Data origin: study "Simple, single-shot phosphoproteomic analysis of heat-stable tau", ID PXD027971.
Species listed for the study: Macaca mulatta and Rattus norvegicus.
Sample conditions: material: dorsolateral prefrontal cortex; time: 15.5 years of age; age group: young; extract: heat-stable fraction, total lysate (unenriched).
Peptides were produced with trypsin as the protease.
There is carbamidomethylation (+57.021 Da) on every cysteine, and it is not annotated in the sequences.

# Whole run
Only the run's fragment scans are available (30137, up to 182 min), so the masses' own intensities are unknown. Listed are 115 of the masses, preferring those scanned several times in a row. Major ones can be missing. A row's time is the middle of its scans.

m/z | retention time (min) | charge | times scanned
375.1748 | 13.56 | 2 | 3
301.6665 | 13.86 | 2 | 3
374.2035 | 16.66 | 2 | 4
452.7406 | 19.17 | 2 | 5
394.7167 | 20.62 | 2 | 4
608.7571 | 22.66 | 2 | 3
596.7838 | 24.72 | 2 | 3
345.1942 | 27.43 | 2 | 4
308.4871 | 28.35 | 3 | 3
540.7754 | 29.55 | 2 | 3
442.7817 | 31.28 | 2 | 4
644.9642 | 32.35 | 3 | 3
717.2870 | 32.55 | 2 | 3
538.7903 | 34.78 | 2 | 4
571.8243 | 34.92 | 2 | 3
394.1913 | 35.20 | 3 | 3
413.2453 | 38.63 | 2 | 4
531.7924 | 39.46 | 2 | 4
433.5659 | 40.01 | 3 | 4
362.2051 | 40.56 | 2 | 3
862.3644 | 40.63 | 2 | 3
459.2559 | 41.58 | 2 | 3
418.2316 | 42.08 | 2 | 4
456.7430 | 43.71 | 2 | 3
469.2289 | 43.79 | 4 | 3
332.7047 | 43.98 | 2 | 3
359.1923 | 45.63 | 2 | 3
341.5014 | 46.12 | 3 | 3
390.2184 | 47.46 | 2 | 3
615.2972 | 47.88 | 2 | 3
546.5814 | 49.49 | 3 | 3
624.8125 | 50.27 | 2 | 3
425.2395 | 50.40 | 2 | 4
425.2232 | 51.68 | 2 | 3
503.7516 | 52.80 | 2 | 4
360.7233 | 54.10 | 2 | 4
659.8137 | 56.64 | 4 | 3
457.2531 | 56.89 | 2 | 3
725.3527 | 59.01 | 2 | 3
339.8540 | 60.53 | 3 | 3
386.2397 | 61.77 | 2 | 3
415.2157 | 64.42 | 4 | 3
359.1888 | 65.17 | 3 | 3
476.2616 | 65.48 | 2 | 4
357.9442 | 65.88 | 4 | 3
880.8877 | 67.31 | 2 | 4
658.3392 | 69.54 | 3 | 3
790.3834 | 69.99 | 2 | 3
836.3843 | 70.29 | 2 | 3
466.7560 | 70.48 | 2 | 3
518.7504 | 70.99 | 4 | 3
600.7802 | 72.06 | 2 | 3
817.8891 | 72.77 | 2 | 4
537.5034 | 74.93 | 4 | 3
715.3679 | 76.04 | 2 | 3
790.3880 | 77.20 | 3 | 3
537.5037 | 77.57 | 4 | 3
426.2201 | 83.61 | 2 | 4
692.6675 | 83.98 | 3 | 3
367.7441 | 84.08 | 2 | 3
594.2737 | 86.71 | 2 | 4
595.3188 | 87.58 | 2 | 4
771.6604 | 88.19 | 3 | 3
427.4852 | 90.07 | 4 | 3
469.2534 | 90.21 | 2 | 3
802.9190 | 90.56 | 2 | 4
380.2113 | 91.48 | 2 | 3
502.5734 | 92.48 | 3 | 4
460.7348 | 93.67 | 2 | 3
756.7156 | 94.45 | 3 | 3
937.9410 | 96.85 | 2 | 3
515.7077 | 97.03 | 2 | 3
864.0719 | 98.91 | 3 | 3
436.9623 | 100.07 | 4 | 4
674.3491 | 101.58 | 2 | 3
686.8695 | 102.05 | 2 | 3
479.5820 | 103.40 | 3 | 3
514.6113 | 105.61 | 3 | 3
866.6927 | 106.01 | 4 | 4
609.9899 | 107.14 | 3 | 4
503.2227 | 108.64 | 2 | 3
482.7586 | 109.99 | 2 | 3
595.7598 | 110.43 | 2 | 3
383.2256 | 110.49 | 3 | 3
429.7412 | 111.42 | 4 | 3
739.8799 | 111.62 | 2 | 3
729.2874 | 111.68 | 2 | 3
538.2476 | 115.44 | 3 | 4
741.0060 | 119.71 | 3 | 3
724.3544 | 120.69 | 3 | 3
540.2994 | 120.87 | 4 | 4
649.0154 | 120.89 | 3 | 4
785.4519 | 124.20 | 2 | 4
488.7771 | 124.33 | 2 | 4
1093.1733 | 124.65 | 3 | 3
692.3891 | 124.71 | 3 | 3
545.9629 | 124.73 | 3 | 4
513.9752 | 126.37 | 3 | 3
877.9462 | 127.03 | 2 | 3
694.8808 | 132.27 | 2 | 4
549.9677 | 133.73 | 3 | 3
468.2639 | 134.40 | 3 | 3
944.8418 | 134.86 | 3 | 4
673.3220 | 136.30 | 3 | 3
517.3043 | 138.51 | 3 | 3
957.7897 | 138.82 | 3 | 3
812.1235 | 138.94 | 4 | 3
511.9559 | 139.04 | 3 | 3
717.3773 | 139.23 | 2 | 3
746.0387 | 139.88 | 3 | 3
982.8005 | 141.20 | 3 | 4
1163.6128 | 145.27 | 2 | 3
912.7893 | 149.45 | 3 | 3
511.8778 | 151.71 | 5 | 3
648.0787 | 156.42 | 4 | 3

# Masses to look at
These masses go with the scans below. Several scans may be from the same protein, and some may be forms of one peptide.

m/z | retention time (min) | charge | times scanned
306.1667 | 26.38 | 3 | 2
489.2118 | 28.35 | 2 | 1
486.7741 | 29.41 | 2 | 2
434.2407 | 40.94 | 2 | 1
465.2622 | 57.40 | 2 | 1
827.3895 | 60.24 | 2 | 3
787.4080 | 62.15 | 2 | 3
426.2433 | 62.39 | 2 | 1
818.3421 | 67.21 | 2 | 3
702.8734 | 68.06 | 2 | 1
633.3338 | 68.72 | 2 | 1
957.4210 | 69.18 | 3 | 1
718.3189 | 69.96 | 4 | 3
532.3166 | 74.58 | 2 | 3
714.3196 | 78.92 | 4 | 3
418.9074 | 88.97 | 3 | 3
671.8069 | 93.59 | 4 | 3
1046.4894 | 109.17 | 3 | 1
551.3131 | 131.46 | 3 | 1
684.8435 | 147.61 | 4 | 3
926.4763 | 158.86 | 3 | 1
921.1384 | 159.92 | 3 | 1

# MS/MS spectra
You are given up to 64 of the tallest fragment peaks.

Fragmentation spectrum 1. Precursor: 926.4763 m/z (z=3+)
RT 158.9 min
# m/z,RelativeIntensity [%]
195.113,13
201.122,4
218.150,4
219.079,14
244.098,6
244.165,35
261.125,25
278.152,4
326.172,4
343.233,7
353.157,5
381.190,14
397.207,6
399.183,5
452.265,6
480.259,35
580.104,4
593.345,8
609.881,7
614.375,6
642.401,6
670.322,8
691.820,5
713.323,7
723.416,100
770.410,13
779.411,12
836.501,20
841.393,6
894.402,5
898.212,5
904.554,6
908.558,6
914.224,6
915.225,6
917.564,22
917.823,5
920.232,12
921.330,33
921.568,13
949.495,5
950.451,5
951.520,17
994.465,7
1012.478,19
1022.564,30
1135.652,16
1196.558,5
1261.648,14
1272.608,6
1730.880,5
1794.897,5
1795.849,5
Assignments:
ion	m/z
y2 +PK	244.165
y3 +V	343.233
y6 +PPW	723.416
y7 +I	836.501
y8 +D	951.520
y9 +A	1022.564
y10 +L	1135.652
b2 +LM[Oxidation]	261.125
PP internal	195.113
DIP internal	326.172
PPW internal	381.190
PTTP internal	397.207
PPWV internal	480.259
PTTPSW internal	670.322
PPM[Oxidation]KNE internal	713.323
Sequence: LM[Oxidation]PPM[Oxidation]KNEPTTPSWLADIPPWVPK
Estimated confidence: 0.90

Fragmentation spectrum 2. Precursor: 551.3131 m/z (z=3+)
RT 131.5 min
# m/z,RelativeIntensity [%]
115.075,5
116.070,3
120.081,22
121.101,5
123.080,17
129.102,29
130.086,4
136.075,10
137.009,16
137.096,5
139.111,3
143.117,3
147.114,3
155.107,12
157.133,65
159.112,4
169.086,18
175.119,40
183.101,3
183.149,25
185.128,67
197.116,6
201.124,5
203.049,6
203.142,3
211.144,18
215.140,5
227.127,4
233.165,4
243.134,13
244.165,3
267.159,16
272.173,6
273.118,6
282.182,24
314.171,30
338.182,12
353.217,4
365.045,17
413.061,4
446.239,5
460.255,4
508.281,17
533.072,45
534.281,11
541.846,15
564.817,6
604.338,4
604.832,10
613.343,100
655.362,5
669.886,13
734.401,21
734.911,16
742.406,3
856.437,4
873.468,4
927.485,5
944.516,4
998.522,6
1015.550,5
Assignments:
ion	m/z
y1 +R	175.119
y2 +P	272.173
y7	873.468
y9 +AA	1015.550
y10++ +L	564.817
y11++ +P	613.343
y12++ +L	669.886
y13++ +E	734.401
b2 +AL	185.128
b3 +E	314.171
y5-NH3	655.362
y6-NH3	742.406
y7-NH3	856.437
y8-NH3	927.485
y9-NH3	998.522
y11-H2O++	604.338
y11-NH3++	604.832
a2	157.133
LP-CO internal	183.149
LP internal	211.144
LE-CO internal	215.140
LE internal	243.134
ANS internal	273.118
PLA internal	282.182
PLAA internal	353.217
immonium F	120.081
Sequence: ALELPLAANSFPRPR
Estimated confidence: 0.99

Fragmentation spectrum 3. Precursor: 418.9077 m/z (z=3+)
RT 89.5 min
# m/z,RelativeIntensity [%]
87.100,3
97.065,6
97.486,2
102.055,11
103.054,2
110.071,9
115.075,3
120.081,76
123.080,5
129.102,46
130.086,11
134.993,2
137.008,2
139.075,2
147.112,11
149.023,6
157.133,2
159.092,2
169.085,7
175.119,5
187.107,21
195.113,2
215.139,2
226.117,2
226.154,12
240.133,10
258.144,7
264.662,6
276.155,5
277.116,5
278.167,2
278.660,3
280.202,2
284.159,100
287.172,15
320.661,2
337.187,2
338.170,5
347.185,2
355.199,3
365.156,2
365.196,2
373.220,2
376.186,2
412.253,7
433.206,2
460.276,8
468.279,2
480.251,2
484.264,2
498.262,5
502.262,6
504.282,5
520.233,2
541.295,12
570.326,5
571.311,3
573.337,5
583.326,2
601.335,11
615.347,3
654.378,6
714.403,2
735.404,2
Assignments:
ion	m/z
y2 +PA	187.107
y3 +P	284.159
y4 +K	412.253
y5 +E	541.295
y6 +I	654.378
b2 +PK	226.154
b3 +F	373.220
b4 +E	502.262
b5 +V	601.335
b6 +I	714.403
b10++	583.326
y10-H2O++	570.326
a5	573.337
PP internal	195.113
EK-H2O internal	240.133
EK internal	258.144
FE internal	277.116
FEV internal	376.186
IEKP internal	468.279
KFEV internal	504.282
immonium E	102.055
immonium F	120.081
Sequence: PKFEVIEKPPA
Estimated confidence: 0.99

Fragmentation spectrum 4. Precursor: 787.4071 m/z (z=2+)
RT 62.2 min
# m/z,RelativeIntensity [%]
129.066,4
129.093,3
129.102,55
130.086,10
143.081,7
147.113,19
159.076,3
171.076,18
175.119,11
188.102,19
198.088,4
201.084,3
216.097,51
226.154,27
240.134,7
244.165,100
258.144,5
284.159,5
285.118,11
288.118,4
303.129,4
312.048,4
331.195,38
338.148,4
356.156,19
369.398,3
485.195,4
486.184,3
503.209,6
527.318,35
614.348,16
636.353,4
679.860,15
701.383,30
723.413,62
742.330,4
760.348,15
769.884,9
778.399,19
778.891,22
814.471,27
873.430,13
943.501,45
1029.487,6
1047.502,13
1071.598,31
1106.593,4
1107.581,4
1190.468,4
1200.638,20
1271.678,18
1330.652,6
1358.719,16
Assignments:
ion	m/z
y1 +K	147.113
y2 +P	244.165
y3 +S	331.195
y5 +PV	527.318
y6 +S	614.348
y7 +S	701.383
y8 +L	814.471
y9 +E	943.501
y10 +K	1071.598
y11 +E	1200.638
y12 +A	1271.678
y12++	636.353
y13 +S	1358.719
y13++	679.860
b2 +NT	216.097
b3 +S	303.129
b5 +AE	503.209
b7 +KE	760.348
b8 +L	873.430
b10 +SS	1047.502
b13 +PVS	1330.652
y1-H2O	129.102
y1-NH3	130.086
y2-H2O	226.154
b2-H2O	198.088
b3-H2O	285.118
b4-H2O	356.156
b5-H2O	485.195
b5-NH3	486.184
b7-H2O	742.330
b10-H2O	1029.487
a2	188.102
prec-H2O++	778.399
prec-NH3++	778.891
SA internal	159.076
AE internal	201.084
EK-H2O internal	240.134
EK internal	258.144
SPV internal	284.159
SAE internal	288.118
Sequence: NTSAEKELSSPVSPK
Estimated confidence: 0.99

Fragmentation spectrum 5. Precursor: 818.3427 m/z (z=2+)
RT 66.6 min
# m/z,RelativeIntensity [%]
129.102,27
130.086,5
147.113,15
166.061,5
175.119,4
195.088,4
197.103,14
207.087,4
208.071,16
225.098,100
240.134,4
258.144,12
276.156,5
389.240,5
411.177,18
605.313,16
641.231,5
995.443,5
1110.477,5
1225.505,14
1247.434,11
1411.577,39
Assignments:
ion	m/z
y1 +K	147.113
y2 +E	276.156
y3 +L	389.240
y5 +SE	605.313
y9	995.443
y10 +D	1110.477
y11 +D	1225.505
y12 +W	1411.577
b2 +SH	225.098
b3 +W	411.177
b5 +DD	641.231
b11	1247.434
y1-H2O	129.102
y1-NH3	130.086
y2-H2O	258.144
b2-H2O	207.087
a2	197.103
Sequence: SHWDDSTSDSELEK
Estimated confidence: 0.99

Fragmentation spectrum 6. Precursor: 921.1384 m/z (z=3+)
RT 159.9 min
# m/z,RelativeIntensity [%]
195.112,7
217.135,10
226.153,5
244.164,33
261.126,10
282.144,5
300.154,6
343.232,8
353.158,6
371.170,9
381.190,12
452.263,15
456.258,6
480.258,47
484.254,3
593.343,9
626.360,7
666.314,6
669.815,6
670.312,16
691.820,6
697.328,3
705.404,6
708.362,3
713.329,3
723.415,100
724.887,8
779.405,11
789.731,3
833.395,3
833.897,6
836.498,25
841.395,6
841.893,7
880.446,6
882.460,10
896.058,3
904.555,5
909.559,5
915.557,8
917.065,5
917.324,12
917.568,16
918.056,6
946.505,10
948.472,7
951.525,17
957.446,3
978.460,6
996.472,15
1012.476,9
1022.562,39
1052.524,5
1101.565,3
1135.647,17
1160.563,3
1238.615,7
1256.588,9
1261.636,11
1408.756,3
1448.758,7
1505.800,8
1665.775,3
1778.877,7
Relative to scan 1, this peptide measures about 16.01 Da lighter. Shared peaks include scan 1's b2, y2, y3, y6, y7, y8, y9 and y10.
Assignments:
ion	m/z
y2 +PK	244.164
y3 +V	343.232
y5 +PW	626.360
y6 +P	723.415
y7 +I	836.498
y8 +D	951.525
y9 +A	1022.562
y10 +L	1135.647
y12 +SW	1408.756
y13 +P	1505.800
b2 +LM[Oxidation]	261.126
b8	957.446
b11 +PTT	1256.588
y2-H2O	226.153
PP internal	195.112
PTT-H2O internal	282.144
PTT internal	300.154
PSW-H2O internal	353.158
PSW internal	371.170
PPW internal	381.190
PPWV internal	480.258
PSWL internal	484.254
PTTPSW internal	670.312
PPMKNE internal	697.328
Sequence: LM[Oxidation]PPMKNEPTTPSWLADIPPWVPK
Estimated confidence: 0.90
Other candidates: LMPPM[Oxidation]KNEPTTPSWLADIPPWVPK - 0.05
Localization is not certain.

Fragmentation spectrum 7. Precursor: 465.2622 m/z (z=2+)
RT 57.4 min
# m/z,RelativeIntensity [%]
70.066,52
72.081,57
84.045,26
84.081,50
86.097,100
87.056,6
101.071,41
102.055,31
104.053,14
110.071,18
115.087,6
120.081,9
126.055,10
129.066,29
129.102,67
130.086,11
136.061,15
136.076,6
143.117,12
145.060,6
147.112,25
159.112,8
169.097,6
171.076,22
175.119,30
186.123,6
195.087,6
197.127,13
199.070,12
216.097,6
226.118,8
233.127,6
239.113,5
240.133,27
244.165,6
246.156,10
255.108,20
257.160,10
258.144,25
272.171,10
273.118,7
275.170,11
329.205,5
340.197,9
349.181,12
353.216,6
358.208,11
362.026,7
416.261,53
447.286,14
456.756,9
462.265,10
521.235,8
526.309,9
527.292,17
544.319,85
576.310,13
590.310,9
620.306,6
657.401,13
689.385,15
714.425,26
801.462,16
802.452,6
Assignments:
ion	m/z
y1 +R	175.119
y2 +A	246.156
y4 +GL	416.261
y5 +Q	544.319
y6 +I	657.401
y6++	329.205
y7 +G	714.425
y8 +S	801.462
b2 +GA	129.066
b3 +S	216.097
b4 +G	273.118
y5-NH3	527.292
b4-H2O	255.108
a2	101.071
SGI-H2O internal	240.133
SGI internal	258.144
immonium Q-NH3	84.045
immonium L/I	86.097
Sequence: GASGIQGLAR
Estimated confidence: 0.99

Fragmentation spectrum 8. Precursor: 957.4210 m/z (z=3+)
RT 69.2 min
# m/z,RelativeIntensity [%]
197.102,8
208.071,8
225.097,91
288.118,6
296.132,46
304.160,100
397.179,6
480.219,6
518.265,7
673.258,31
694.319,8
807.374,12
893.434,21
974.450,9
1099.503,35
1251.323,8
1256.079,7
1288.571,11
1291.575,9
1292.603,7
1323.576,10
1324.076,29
Assignments:
ion	m/z
y2 +ER	304.160
y8	974.450
y13++	807.374
y18++	1099.503
y22++	1323.576
b2 +SH	225.097
b3 +A	296.132
b4 +T	397.179
b6 +M[Oxidation]E	673.258
y22-CH4SO++	1291.575
b5-CH4SO	480.219
a2	197.102
y22++ isotope	1324.076
Sequence: SHATM[Oxidation]EPEQTEPEQREPTPYPDER
Estimated confidence: 0.90

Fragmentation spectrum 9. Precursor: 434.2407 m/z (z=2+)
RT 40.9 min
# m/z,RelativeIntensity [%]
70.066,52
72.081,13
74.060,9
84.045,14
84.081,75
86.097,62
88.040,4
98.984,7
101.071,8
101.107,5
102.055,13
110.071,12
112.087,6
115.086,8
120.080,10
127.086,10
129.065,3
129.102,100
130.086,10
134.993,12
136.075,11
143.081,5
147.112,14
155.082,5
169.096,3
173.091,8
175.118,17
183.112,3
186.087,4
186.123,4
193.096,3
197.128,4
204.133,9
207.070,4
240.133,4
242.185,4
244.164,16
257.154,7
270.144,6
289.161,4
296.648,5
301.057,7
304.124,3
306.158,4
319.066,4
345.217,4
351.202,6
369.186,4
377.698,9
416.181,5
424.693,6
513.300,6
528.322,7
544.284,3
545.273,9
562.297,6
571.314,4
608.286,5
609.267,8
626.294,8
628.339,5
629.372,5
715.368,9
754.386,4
Assignments:
ion	m/z
y1 +K	147.112
y2 +G	204.133
y3 +F	351.202
y5 +QM[Oxidation]	626.294
y6 +K	754.386
y6++	377.698
b2 +LK	242.185
y1-H2O	129.102
y1-NH3	130.086
y2-H2O	186.123
y5-CH4SO	562.297
y5-NH3	609.267
y6-NH3++	369.186
immonium Q-NH3	84.045
immonium K-NH3	84.081
immonium L/I	86.097
immonium Q	101.071
immonium K	101.107
immonium F	120.080
Sequence: LKQM[Oxidation]FGK
Estimated confidence: 0.98

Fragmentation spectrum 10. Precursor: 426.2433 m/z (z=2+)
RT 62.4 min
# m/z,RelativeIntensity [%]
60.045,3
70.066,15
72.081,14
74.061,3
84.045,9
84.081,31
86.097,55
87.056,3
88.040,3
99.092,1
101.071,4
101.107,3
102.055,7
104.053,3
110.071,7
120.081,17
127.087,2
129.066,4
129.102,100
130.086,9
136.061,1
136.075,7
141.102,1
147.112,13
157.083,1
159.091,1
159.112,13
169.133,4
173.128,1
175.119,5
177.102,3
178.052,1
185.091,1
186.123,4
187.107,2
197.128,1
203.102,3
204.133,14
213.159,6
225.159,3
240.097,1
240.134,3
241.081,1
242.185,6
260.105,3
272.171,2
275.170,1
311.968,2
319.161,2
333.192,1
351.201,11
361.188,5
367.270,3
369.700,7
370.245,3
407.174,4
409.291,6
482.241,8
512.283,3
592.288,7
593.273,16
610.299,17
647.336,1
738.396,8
Relative to scan 9, the neutral mass is about 15.99 Da lighter. Recurring here: scan 9's b2, y1, y2 and y3. Shifted by that mass, divided by the ion's charge: scan 9's y5 to 610.299, y6 to 738.396, y6++ to 369.700.
Assignments:
ion	m/z
y1 +K	147.112
y2 +G	204.133
y3 +F	351.201
y4 +M	482.241
y5 +Q	610.299
y6 +K	738.396
y6++	369.700
b2 +LK	242.185
b3 +Q	370.245
y1-H2O	129.102
y1-NH3	130.086
y2-H2O	186.123
y2-NH3	187.107
y3-H2O	333.192
y5-NH3	593.273
y6-NH3++	361.188
b2-NH3	225.159
QMF internal	407.174
immonium Q-NH3	84.045
immonium K-NH3	84.081
immonium L/I	86.097
immonium Q	101.071
immonium K	101.107
immonium M	104.053
immonium F	120.081
Sequence: LKQMFGK
Estimated confidence: 0.99

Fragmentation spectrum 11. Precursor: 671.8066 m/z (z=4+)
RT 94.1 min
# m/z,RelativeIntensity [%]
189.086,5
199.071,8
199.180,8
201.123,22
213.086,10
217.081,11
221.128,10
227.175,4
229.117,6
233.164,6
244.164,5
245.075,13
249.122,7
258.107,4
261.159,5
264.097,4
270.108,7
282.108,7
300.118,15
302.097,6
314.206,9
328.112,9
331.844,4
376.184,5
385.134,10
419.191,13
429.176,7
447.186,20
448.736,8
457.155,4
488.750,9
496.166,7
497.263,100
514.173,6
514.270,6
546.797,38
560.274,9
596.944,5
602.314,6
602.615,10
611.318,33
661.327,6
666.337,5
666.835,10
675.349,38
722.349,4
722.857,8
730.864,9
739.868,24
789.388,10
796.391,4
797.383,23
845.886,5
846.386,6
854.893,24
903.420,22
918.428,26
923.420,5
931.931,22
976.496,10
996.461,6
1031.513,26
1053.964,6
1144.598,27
Assignments:
ion	m/z
y4	514.270
y7++ +PRE	448.736
y8++ +P	497.263
y8+++	331.844
y9++ +V	546.797
y10++ +E	611.318
y11++ +Q	675.349
y12++ +E	739.868
y13++ +D	797.383
y14++ +D	854.893
y15++ +P	903.420
y15+++	602.615
y16++ +G	931.931
y17++ +E	996.461
y18++ +D	1053.964
b2 +ES	217.081
y8-NH3	976.496
y8-NH3++	488.750
y10-H2O++	602.314
y11-H2O++	666.337
y11-NH3++	666.835
y12-H2O++	730.864
y14-H2O++	845.886
y14-NH3++	846.386
y16-NH3++	923.420
b2-H2O	199.071
b3-H2O	300.118
b4-H2O	447.186
b5-H2O	560.274
a2	189.086
LD-CO internal	201.123
PD internal	213.086
TF-CO internal	221.128
LD internal	229.117
FL-CO internal	233.164
DE internal	245.075
TF internal	249.122
EQ internal	258.107
FL internal	261.159
GPD internal	270.108
DEG internal	302.097
PDD internal	328.112
FLD internal	376.184
GPDD internal	385.134
PDDE internal	457.155
Sequence: ESTFLDEGPDDEQEVPPREHTTR
Estimated confidence: 0.99

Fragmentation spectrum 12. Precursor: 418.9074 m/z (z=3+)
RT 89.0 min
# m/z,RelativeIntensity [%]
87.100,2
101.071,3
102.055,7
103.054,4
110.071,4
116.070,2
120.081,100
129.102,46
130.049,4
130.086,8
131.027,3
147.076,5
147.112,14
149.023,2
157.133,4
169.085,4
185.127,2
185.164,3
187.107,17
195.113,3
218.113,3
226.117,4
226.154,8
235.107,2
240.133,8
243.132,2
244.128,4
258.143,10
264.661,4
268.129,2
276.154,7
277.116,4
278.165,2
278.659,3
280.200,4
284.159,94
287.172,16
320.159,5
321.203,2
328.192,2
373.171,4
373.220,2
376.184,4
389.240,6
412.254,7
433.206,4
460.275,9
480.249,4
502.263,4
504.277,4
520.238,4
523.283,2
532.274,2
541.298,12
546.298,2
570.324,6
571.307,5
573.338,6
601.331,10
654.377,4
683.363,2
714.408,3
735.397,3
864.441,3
Same precursor as scan 3. Recurring here: that scan's b4, b5, b6, y2, y3, y4, y5 and y6.
Assignments:
ion	m/z
y2 +PA	187.107
y3 +P	284.159
y4 +K	412.254
y5 +E	541.298
y6 +I	654.377
b2 +PK	226.154
b3 +F	373.220
b4 +E	502.263
b5 +V	601.331
b6 +I	714.408
y5-H2O	523.283
y10-H2O++	570.324
a5	573.338
PP internal	195.113
EK-H2O internal	240.133
IE internal	243.132
EK internal	258.143
FE internal	277.116
FEV internal	376.184
KFEV internal	504.277
immonium E	102.055
immonium F	120.081
Sequence: PKFEVIEKPPA
Estimated confidence: 0.99

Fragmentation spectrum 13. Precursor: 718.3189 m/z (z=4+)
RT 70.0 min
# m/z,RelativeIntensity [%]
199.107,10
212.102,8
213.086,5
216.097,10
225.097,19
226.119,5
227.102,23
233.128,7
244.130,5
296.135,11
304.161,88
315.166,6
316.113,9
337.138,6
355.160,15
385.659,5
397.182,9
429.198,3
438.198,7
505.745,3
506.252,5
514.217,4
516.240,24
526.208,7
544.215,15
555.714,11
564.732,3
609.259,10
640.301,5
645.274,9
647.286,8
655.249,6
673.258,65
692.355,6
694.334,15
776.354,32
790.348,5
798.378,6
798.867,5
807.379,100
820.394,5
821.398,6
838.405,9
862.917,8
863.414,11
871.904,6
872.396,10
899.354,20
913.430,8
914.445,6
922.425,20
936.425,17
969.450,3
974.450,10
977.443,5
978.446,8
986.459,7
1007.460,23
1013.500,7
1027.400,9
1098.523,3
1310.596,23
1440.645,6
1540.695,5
Same neutral mass as scan 8, in a different charge state. The peaks in common include scan 8's b2, b3, b4, b6, y2, y8 and y13++.
Assignments:
ion	m/z
y2 +ER	304.161
y4 +PD	516.240
y6 +PY	776.354
y8 +PT	974.450
y11++ +QRE	694.334
y13++ +PE	807.379
y14++ +E	871.904
y15++ +T	922.425
y16++ +Q	986.459
b2 +SH	225.097
b3 +A	296.135
b4 +T	397.182
b5 +M[Oxidation]	544.215
b6 +E	673.258
b6++	337.138
b7++ +P	385.659
b8 +E	899.354
b9 +Q	1027.400
b9++	514.217
b10++ +T	564.732
y13-H2O++	798.378
y13-NH3++	798.867
y15-H2O++	913.430
y16-H2O++	977.443
b5-H2O	526.208
b6-CH4SO	609.259
b6-H2O	655.249
PT internal	199.107
PD internal	213.086
EP internal	227.102
PEQ internal	355.160
PEQRE internal	640.301
Sequence: SHATM[Oxidation]EPEQTEPEQREPTPYPDER
Estimated confidence: 0.99

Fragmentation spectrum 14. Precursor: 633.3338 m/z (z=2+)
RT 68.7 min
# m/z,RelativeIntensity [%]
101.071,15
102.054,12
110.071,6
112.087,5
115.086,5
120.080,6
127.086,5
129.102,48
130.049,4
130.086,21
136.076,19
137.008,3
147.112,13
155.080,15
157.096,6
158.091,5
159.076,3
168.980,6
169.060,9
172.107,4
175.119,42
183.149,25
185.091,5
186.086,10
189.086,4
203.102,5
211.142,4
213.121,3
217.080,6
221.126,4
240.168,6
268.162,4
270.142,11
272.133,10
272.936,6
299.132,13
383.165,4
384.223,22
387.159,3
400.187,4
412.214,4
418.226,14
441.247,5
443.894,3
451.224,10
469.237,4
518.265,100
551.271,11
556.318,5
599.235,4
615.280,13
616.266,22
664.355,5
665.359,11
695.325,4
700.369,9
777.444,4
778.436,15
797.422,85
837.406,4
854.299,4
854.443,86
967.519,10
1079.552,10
Assignments:
ion	m/z
y1 +R	175.119
y5	556.318
y7 +GS	700.369
y8 +P	797.422
y9 +G	854.443
y10 +I	967.519
b4	299.132
b5 +I	412.214
b6 +G	469.237
y1-NH3	158.091
y9-NH3	837.406
b6-H2O	451.224
a5	384.223
GPI internal	268.162
immonium R-NH3	112.087
Sequence: SGGPIGPGSGPNLR
Estimated confidence: 0.90

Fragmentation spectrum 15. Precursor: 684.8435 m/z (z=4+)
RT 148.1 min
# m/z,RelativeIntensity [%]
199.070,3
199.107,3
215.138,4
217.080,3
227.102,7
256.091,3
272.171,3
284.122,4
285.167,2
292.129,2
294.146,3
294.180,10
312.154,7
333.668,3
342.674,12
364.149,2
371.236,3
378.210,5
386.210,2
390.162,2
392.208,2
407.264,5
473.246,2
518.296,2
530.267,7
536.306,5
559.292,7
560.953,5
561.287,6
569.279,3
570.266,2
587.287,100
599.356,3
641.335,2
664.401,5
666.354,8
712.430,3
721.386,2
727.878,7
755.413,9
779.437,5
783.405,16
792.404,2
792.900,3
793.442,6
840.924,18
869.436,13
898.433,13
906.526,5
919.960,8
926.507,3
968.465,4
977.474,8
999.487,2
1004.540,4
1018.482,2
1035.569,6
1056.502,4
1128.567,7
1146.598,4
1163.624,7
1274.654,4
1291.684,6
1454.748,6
Assignments:
ion	m/z
y2 +FK	294.180
y3 +L	407.264
y4 +E	536.306
y5 +K	664.401
y6 +E	793.442
y7 +L	906.526
y8 +E	1035.569
y9 +Q	1163.624
y10 +Q	1291.684
y11 +Y	1454.748
y11++	727.878
y12++ +E	792.404
y13++ +P	840.924
y13+++	560.953
y14++ +G	869.436
y15++ +T	919.960
y16++ +D	977.474
b2 +RQ	285.167
b3 +T	386.210
b4 +S	473.246
b5 +G	530.267
b6 +G	587.287
b6++	294.146
b7++ +P	342.674
b8 +V	783.405
b8++	392.208
b9 +D	898.433
b10 +T	999.487
b11 +G	1056.502
y4-H2O	518.296
y9-NH3	1146.598
y10-NH3	1274.654
y16-H2O++	968.465
b6-H2O	569.279
b6-NH3	570.266
b7-H2O++	333.668
a6	559.292
a8	755.413
DT-H2O internal	199.070
PE-CO internal	199.107
DT internal	217.080
PE internal	227.102
GPE internal	284.122
YQ internal	292.129
PVD internal	312.154
PEY internal	390.162
y13+++ isotope	561.287
y12++ isotope	792.900
Sequence: RQTSGGPVDTGPEYQQELEKELFK
Estimated confidence: 0.99

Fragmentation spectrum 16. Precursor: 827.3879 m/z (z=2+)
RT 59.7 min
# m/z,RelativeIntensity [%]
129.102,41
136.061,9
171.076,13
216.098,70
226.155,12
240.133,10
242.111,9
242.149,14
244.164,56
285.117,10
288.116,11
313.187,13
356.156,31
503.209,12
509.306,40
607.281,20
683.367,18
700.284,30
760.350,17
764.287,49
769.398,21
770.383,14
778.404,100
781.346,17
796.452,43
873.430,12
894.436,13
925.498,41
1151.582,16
Compared with scan 4, the neutral mass is about 79.96 Da heavier. The peaks in common include scan 4's b2, b5, b7, b8 and y2. Moved by the same mass: scan 4's y5 to 607.281, y7 to 781.346, y8 to 894.436, y10 to 1151.582.
Assignments:
ion	m/z
y2 +PK	244.164
y5 +PVS[Phospho]	607.281
y7 +SS	781.346
y8 +L	894.436
y10 +KE	1151.582
y14++	770.383
b2 +NT	216.098
b5 +SAE	503.209
b7 +KE	760.350
b8 +L	873.430
y1-H2O	129.102
y2-H2O	226.155
y3-H3PO4	313.187
y5-H3PO4	509.306
y7-H3PO4	683.367
y8-H3PO4	796.452
y9-H3PO4	925.498
b3-H2O	285.117
b4-H2O	356.156
prec-H3PO4++	778.404
SAE internal	288.116
Sequence: NTSAEKELSSPVS[Phospho]PK
Estimated confidence: 0.99

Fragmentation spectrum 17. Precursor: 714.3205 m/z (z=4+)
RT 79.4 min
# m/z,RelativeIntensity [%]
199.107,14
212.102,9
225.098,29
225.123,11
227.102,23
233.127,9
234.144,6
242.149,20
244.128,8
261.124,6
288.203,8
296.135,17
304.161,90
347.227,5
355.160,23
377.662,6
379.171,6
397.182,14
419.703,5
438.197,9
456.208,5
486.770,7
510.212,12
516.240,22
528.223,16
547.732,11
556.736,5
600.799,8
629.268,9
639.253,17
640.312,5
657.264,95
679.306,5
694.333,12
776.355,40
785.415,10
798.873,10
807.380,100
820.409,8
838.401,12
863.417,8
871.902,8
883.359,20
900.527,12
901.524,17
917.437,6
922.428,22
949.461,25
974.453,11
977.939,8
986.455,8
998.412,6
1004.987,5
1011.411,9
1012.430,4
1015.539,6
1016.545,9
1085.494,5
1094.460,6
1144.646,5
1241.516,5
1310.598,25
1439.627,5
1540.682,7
Against scan 8, the neutral mass is about 15.99 Da lighter. Shared peaks include that scan's b2, b3, b4, y2, y8 and y13++. Shifted by that mass: that scan's b6 to 657.264.
Assignments:
ion	m/z
y2 +ER	304.161
y4 +PD	516.240
y5 +Y	679.306
y6 +P	776.355
y8 +PT	974.453
y11++ +QRE	694.333
y13++ +PE	807.380
y14++ +E	871.902
y15++ +T	922.428
y16++ +Q	986.455
b2 +SH	225.098
b3 +A	296.135
b4 +T	397.182
b5 +M	528.223
b6 +E	657.264
b7++ +P	377.662
b8 +E	883.359
b9 +Q	1011.411
b10++ +T	556.736
b11 +E	1241.516
y9-H2O	1085.494
y13-NH3++	798.873
y16-NH3++	977.939
b4-H2O	379.171
b5-H2O	510.212
b6-H2O	639.253
b10-H2O	1094.460
b10-H2O++	547.732
a6	629.268
PT internal	199.107
EP internal	227.102
PY-CO internal	233.127
PY internal	261.124
PEQ internal	355.160
PEQT internal	456.208
Sequence: SHATMEPEQTEPEQREPTPYPDER
Estimated confidence: 0.99

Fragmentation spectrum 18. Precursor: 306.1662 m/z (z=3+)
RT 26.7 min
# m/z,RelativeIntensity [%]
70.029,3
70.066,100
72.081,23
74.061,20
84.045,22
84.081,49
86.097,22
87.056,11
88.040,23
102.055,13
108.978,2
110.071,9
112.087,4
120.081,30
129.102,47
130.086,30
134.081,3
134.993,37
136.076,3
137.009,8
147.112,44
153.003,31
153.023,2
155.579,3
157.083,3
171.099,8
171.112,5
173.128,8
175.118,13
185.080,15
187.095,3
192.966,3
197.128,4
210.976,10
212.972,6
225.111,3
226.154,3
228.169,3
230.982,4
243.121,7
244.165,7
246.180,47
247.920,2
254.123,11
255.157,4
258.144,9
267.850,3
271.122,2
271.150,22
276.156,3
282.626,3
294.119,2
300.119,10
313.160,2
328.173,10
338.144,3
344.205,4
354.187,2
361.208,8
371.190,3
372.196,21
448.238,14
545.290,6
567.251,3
Assignments:
ion	m/z
y1 +K	147.112
y1++	74.061
y2 +V	246.180
y3 +D	361.208
y4 +S	448.238
y5 +P	545.290
b2 +NR	271.150
b3 +T	372.196
y1-H2O	129.102
y1-NH3	130.086
y2-H2O	228.169
b2-NH3	254.123
b3-H2O	354.187
a1	87.056
a3	344.205
PSD internal	300.119
immonium P	70.066
immonium V	72.081
immonium K-NH3	84.081
immonium D	88.040
immonium R-NH3	112.087
Sequence: NRTPSDVK
Estimated confidence: 0.99

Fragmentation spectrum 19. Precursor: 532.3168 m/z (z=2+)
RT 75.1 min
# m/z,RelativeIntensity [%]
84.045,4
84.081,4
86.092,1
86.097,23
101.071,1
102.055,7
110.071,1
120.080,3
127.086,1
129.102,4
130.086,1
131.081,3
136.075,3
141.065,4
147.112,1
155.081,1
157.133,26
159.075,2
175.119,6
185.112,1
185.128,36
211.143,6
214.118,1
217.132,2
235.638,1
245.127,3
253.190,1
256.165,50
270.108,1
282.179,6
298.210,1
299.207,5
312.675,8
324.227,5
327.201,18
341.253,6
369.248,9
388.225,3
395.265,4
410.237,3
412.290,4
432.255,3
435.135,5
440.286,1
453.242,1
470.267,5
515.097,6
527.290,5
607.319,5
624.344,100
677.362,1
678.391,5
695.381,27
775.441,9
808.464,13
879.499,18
Assignments:
ion	m/z
y1 +R	175.119
y4 +PPT	470.267
y5 +G	527.290
y6 +P	624.344
y6++	312.675
y7 +A	695.381
y8 +L	808.464
y9 +A	879.499
b2 +AL	185.128
b3 +A	256.165
b4 +L	369.248
b5 +A	440.286
y4-NH3	453.242
y6-NH3	607.319
a2	157.133
a4	341.253
a5	412.290
PG-CO internal	127.086
PG internal	155.081
LAP internal	282.179
LAL internal	298.210
immonium L/I	86.097
Sequence: ALALAPGPPTR
Estimated confidence: 0.99

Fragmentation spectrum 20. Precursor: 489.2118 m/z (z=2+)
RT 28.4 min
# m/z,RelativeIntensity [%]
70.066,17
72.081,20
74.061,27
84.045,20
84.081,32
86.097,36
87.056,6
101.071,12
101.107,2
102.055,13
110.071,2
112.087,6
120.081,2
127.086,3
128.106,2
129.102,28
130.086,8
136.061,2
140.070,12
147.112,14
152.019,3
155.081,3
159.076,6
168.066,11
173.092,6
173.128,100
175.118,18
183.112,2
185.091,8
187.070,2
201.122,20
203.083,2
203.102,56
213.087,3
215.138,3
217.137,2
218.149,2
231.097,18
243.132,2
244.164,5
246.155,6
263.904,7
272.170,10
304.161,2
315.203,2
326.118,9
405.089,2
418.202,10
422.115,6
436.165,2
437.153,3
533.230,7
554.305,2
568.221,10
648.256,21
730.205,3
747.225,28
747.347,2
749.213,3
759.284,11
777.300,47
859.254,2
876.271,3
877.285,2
Assignments:
ion	m/z
y1 +R	175.118
y2 +E	304.161
y3 +N	418.202
y4 +D	533.230
y5 +D	648.256
y6 +E	777.300
b2 +SL	201.122
y6-H2O	759.284
b2-H2O	183.112
a2	173.128
immonium E-H2O	84.045
immonium L/I	86.097
immonium N	87.056
immonium E	102.055
immonium R-NH3	112.087
Sequence: SLEDDNER
Estimated confidence: 0.99

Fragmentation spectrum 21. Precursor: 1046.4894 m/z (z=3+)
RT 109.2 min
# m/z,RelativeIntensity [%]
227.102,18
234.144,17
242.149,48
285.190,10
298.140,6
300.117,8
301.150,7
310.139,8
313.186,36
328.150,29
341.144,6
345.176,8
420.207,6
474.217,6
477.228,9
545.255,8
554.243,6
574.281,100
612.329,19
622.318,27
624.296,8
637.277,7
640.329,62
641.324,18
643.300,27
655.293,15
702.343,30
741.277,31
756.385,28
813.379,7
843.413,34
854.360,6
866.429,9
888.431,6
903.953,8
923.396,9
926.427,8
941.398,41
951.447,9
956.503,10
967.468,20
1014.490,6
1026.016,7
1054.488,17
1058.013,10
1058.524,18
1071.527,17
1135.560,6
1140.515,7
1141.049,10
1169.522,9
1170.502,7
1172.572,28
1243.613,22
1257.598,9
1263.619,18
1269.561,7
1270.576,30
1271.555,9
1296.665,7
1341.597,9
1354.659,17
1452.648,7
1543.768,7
Assignments:
ion	m/z
y6	702.343
y7 +W	888.431
y11	1296.665
y20++	1140.515
b3 +SEK	345.176
b4 +E	474.217
b5 +A	545.255
y11-NH3++	640.329
y17-NH3++	951.447
b3-NH3	328.150
b6-H2O	655.293
b9-H3PO4	926.427
b12-H3PO4	1257.598
b13-H3PO4	1354.659
b16-H3PO4++	843.413
Sequence: SEKEAQSPS[Phospho]PPHPISMGPPTLWPETEAR selected as M+1
Estimated confidence: 0.45
Other candidates: SEKEAQS[Phospho]PSPPHPISMGPPTLWPETEAR selected as M+1 - 0.35; SEKEAQSPSPPHPIS[Phospho]MGPPTLWPETEAR selected as M+1 - 0.05
Localization is not certain.

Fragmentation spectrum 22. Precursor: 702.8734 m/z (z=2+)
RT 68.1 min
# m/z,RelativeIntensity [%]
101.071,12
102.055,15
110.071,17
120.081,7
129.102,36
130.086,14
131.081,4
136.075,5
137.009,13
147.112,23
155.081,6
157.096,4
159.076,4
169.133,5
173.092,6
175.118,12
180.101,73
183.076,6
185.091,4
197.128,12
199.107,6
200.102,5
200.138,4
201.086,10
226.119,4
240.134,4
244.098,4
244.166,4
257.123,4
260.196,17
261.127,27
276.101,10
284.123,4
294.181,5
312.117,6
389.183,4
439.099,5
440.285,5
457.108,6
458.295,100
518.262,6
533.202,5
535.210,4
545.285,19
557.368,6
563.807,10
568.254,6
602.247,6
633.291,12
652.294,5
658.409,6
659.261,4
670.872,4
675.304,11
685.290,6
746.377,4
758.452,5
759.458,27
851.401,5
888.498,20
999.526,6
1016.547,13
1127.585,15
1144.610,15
Assignments:
ion	m/z
y1 +K	147.112
y2 +L	260.196
y4 +PT	458.295
y5 +V	557.368
y6 +T	658.409
y7 +T	759.458
y8 +E	888.498
y9 +Q	1016.547
y10 +Q	1144.610
b2 +IM[Oxidation]	261.127
b3 +Q	389.183
y1-H2O	129.102
y1-NH3	130.086
y4-H2O	440.285
y9-NH3	999.526
y10-NH3	1127.585
y10-H2O++	563.807
b2-CH4SO	197.128
prec-CH4SO++	670.872
PT internal	199.107
QQ internal	257.123
M[Oxidation]Q internal	276.101
M[Oxidation]QQE internal	533.202
immonium Q	101.071
immonium E	102.055
Sequence: IM[Oxidation]QQETTVPTLK
Estimated confidence: 0.99

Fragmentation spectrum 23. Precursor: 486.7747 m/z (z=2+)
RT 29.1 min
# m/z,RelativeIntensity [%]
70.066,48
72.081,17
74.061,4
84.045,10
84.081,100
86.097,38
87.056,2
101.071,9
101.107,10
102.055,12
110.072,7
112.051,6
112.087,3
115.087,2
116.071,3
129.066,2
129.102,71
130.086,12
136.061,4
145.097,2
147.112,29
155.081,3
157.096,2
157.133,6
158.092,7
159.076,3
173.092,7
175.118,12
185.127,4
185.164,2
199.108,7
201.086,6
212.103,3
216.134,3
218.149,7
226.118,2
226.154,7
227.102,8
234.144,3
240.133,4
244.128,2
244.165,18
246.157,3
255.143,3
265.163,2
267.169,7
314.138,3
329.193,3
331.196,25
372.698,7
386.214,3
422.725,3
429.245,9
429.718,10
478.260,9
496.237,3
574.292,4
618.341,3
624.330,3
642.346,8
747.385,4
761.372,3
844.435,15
Assignments:
ion	m/z
y1 +K	147.112
y2 +S	234.144
y3 +P	331.196
y6 +STV	618.341
y7 +E	747.385
y8 +P	844.435
y8++	422.725
b2 +KP	226.154
b6	642.346
y1-H2O	129.102
y1-NH3	130.086
y2-H2O	216.134
b6-H2O	624.330
a1	101.107
prec-NH3++	478.260
immonium P	70.066
immonium V	72.081
immonium T	74.061
immonium E-H2O	84.045
immonium K-NH3	84.081
immonium E	102.055
Sequence: KPESTVPSK
Estimated confidence: 0.90

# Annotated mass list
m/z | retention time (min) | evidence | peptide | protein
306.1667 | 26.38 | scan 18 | NRTPSDVK | Acidic leucine-rich nuclear phosphoprotein 32 family member (A0A8J8XQX6)
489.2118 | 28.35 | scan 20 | SLEDDNER | Erc2
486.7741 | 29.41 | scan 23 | KPESTVPSK | HABP4
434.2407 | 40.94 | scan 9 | LKQM[Oxidation]FGK | ATP5PF
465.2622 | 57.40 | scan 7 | GASGIQGLAR | CAPS
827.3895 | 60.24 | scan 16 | NTSAEKELSSPVS[Phospho]PK | Microtubule associated protein 1A (G7MX09)
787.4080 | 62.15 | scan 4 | NTSAEKELSSPVSPK | Microtubule associated protein 1A (G7MX09)
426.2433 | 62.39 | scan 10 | LKQMFGK | ATP5PF
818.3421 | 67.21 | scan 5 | SHWDDSTSDSELEK | Microtubule associated protein 1A (G7MX09)
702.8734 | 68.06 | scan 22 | IM[Oxidation]QQETTVPTLK | NUFIP2
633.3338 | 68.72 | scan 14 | SGGPIGPGSGPNLR | DERPC
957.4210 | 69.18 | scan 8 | SHATM[Oxidation]EPEQTEPEQREPTPYPDER | Microtubule associated protein 1A (G7MX09)
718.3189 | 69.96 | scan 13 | SHATM[Oxidation]EPEQTEPEQREPTPYPDER | Microtubule associated protein 1A (G7MX09)
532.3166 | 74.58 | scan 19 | ALALAPGPPTR | Microtubule associated protein 1A (G7MX09)
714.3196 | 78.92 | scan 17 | SHATMEPEQTEPEQREPTPYPDER | Microtubule associated protein 1A (G7MX09)
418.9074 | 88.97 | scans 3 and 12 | PKFEVIEKPPA | ATP5PF
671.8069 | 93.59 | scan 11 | ESTFLDEGPDDEQEVPPREHTTR | Microtubule associated protein 1A (G7MX09)
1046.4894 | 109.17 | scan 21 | SEKEAQSPS[Phospho]PPHPISMGPPTLWPETEAR selected as M+1 (site uncertain) | Microtubule associated protein 1A (G7MX09)
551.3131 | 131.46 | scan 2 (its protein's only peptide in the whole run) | ALELPLAANSFPRPR | MAP1S (rests on one peptide)
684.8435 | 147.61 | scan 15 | RQTSGGPVDTGPEYQQELEKELFK | ATP5PF
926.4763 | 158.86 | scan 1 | LM[Oxidation]PPM[Oxidation]KNEPTTPSWLADIPPWVPK | Microtubule associated protein 1A (G7MX09)
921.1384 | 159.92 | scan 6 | LM[Oxidation]PPMKNEPTTPSWLADIPPWVPK (site uncertain) | Microtubule associated protein 1A (G7MX09)

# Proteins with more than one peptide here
- Scans 1, 4, 5, 6, 8, 11, 13, 16, 17, 19 and 21: 7 peptides of Microtubule associated protein 1A (EGK_17426, G7MX09). These scans cover residues 2007-2029, 2106-2129, 2221-2244, 2291-2305, 2380-2393, 2399-2426 and 2482-2492 of its 2992 residues.
- Scans 3, 9, 10, 12 and 15: 3 peptides of ATP synthase peripheral stalk subunit F6, mitochondrial (ATP5PF, F7E138). These scans cover residues 62-92 and 106-116 of its 116 residues.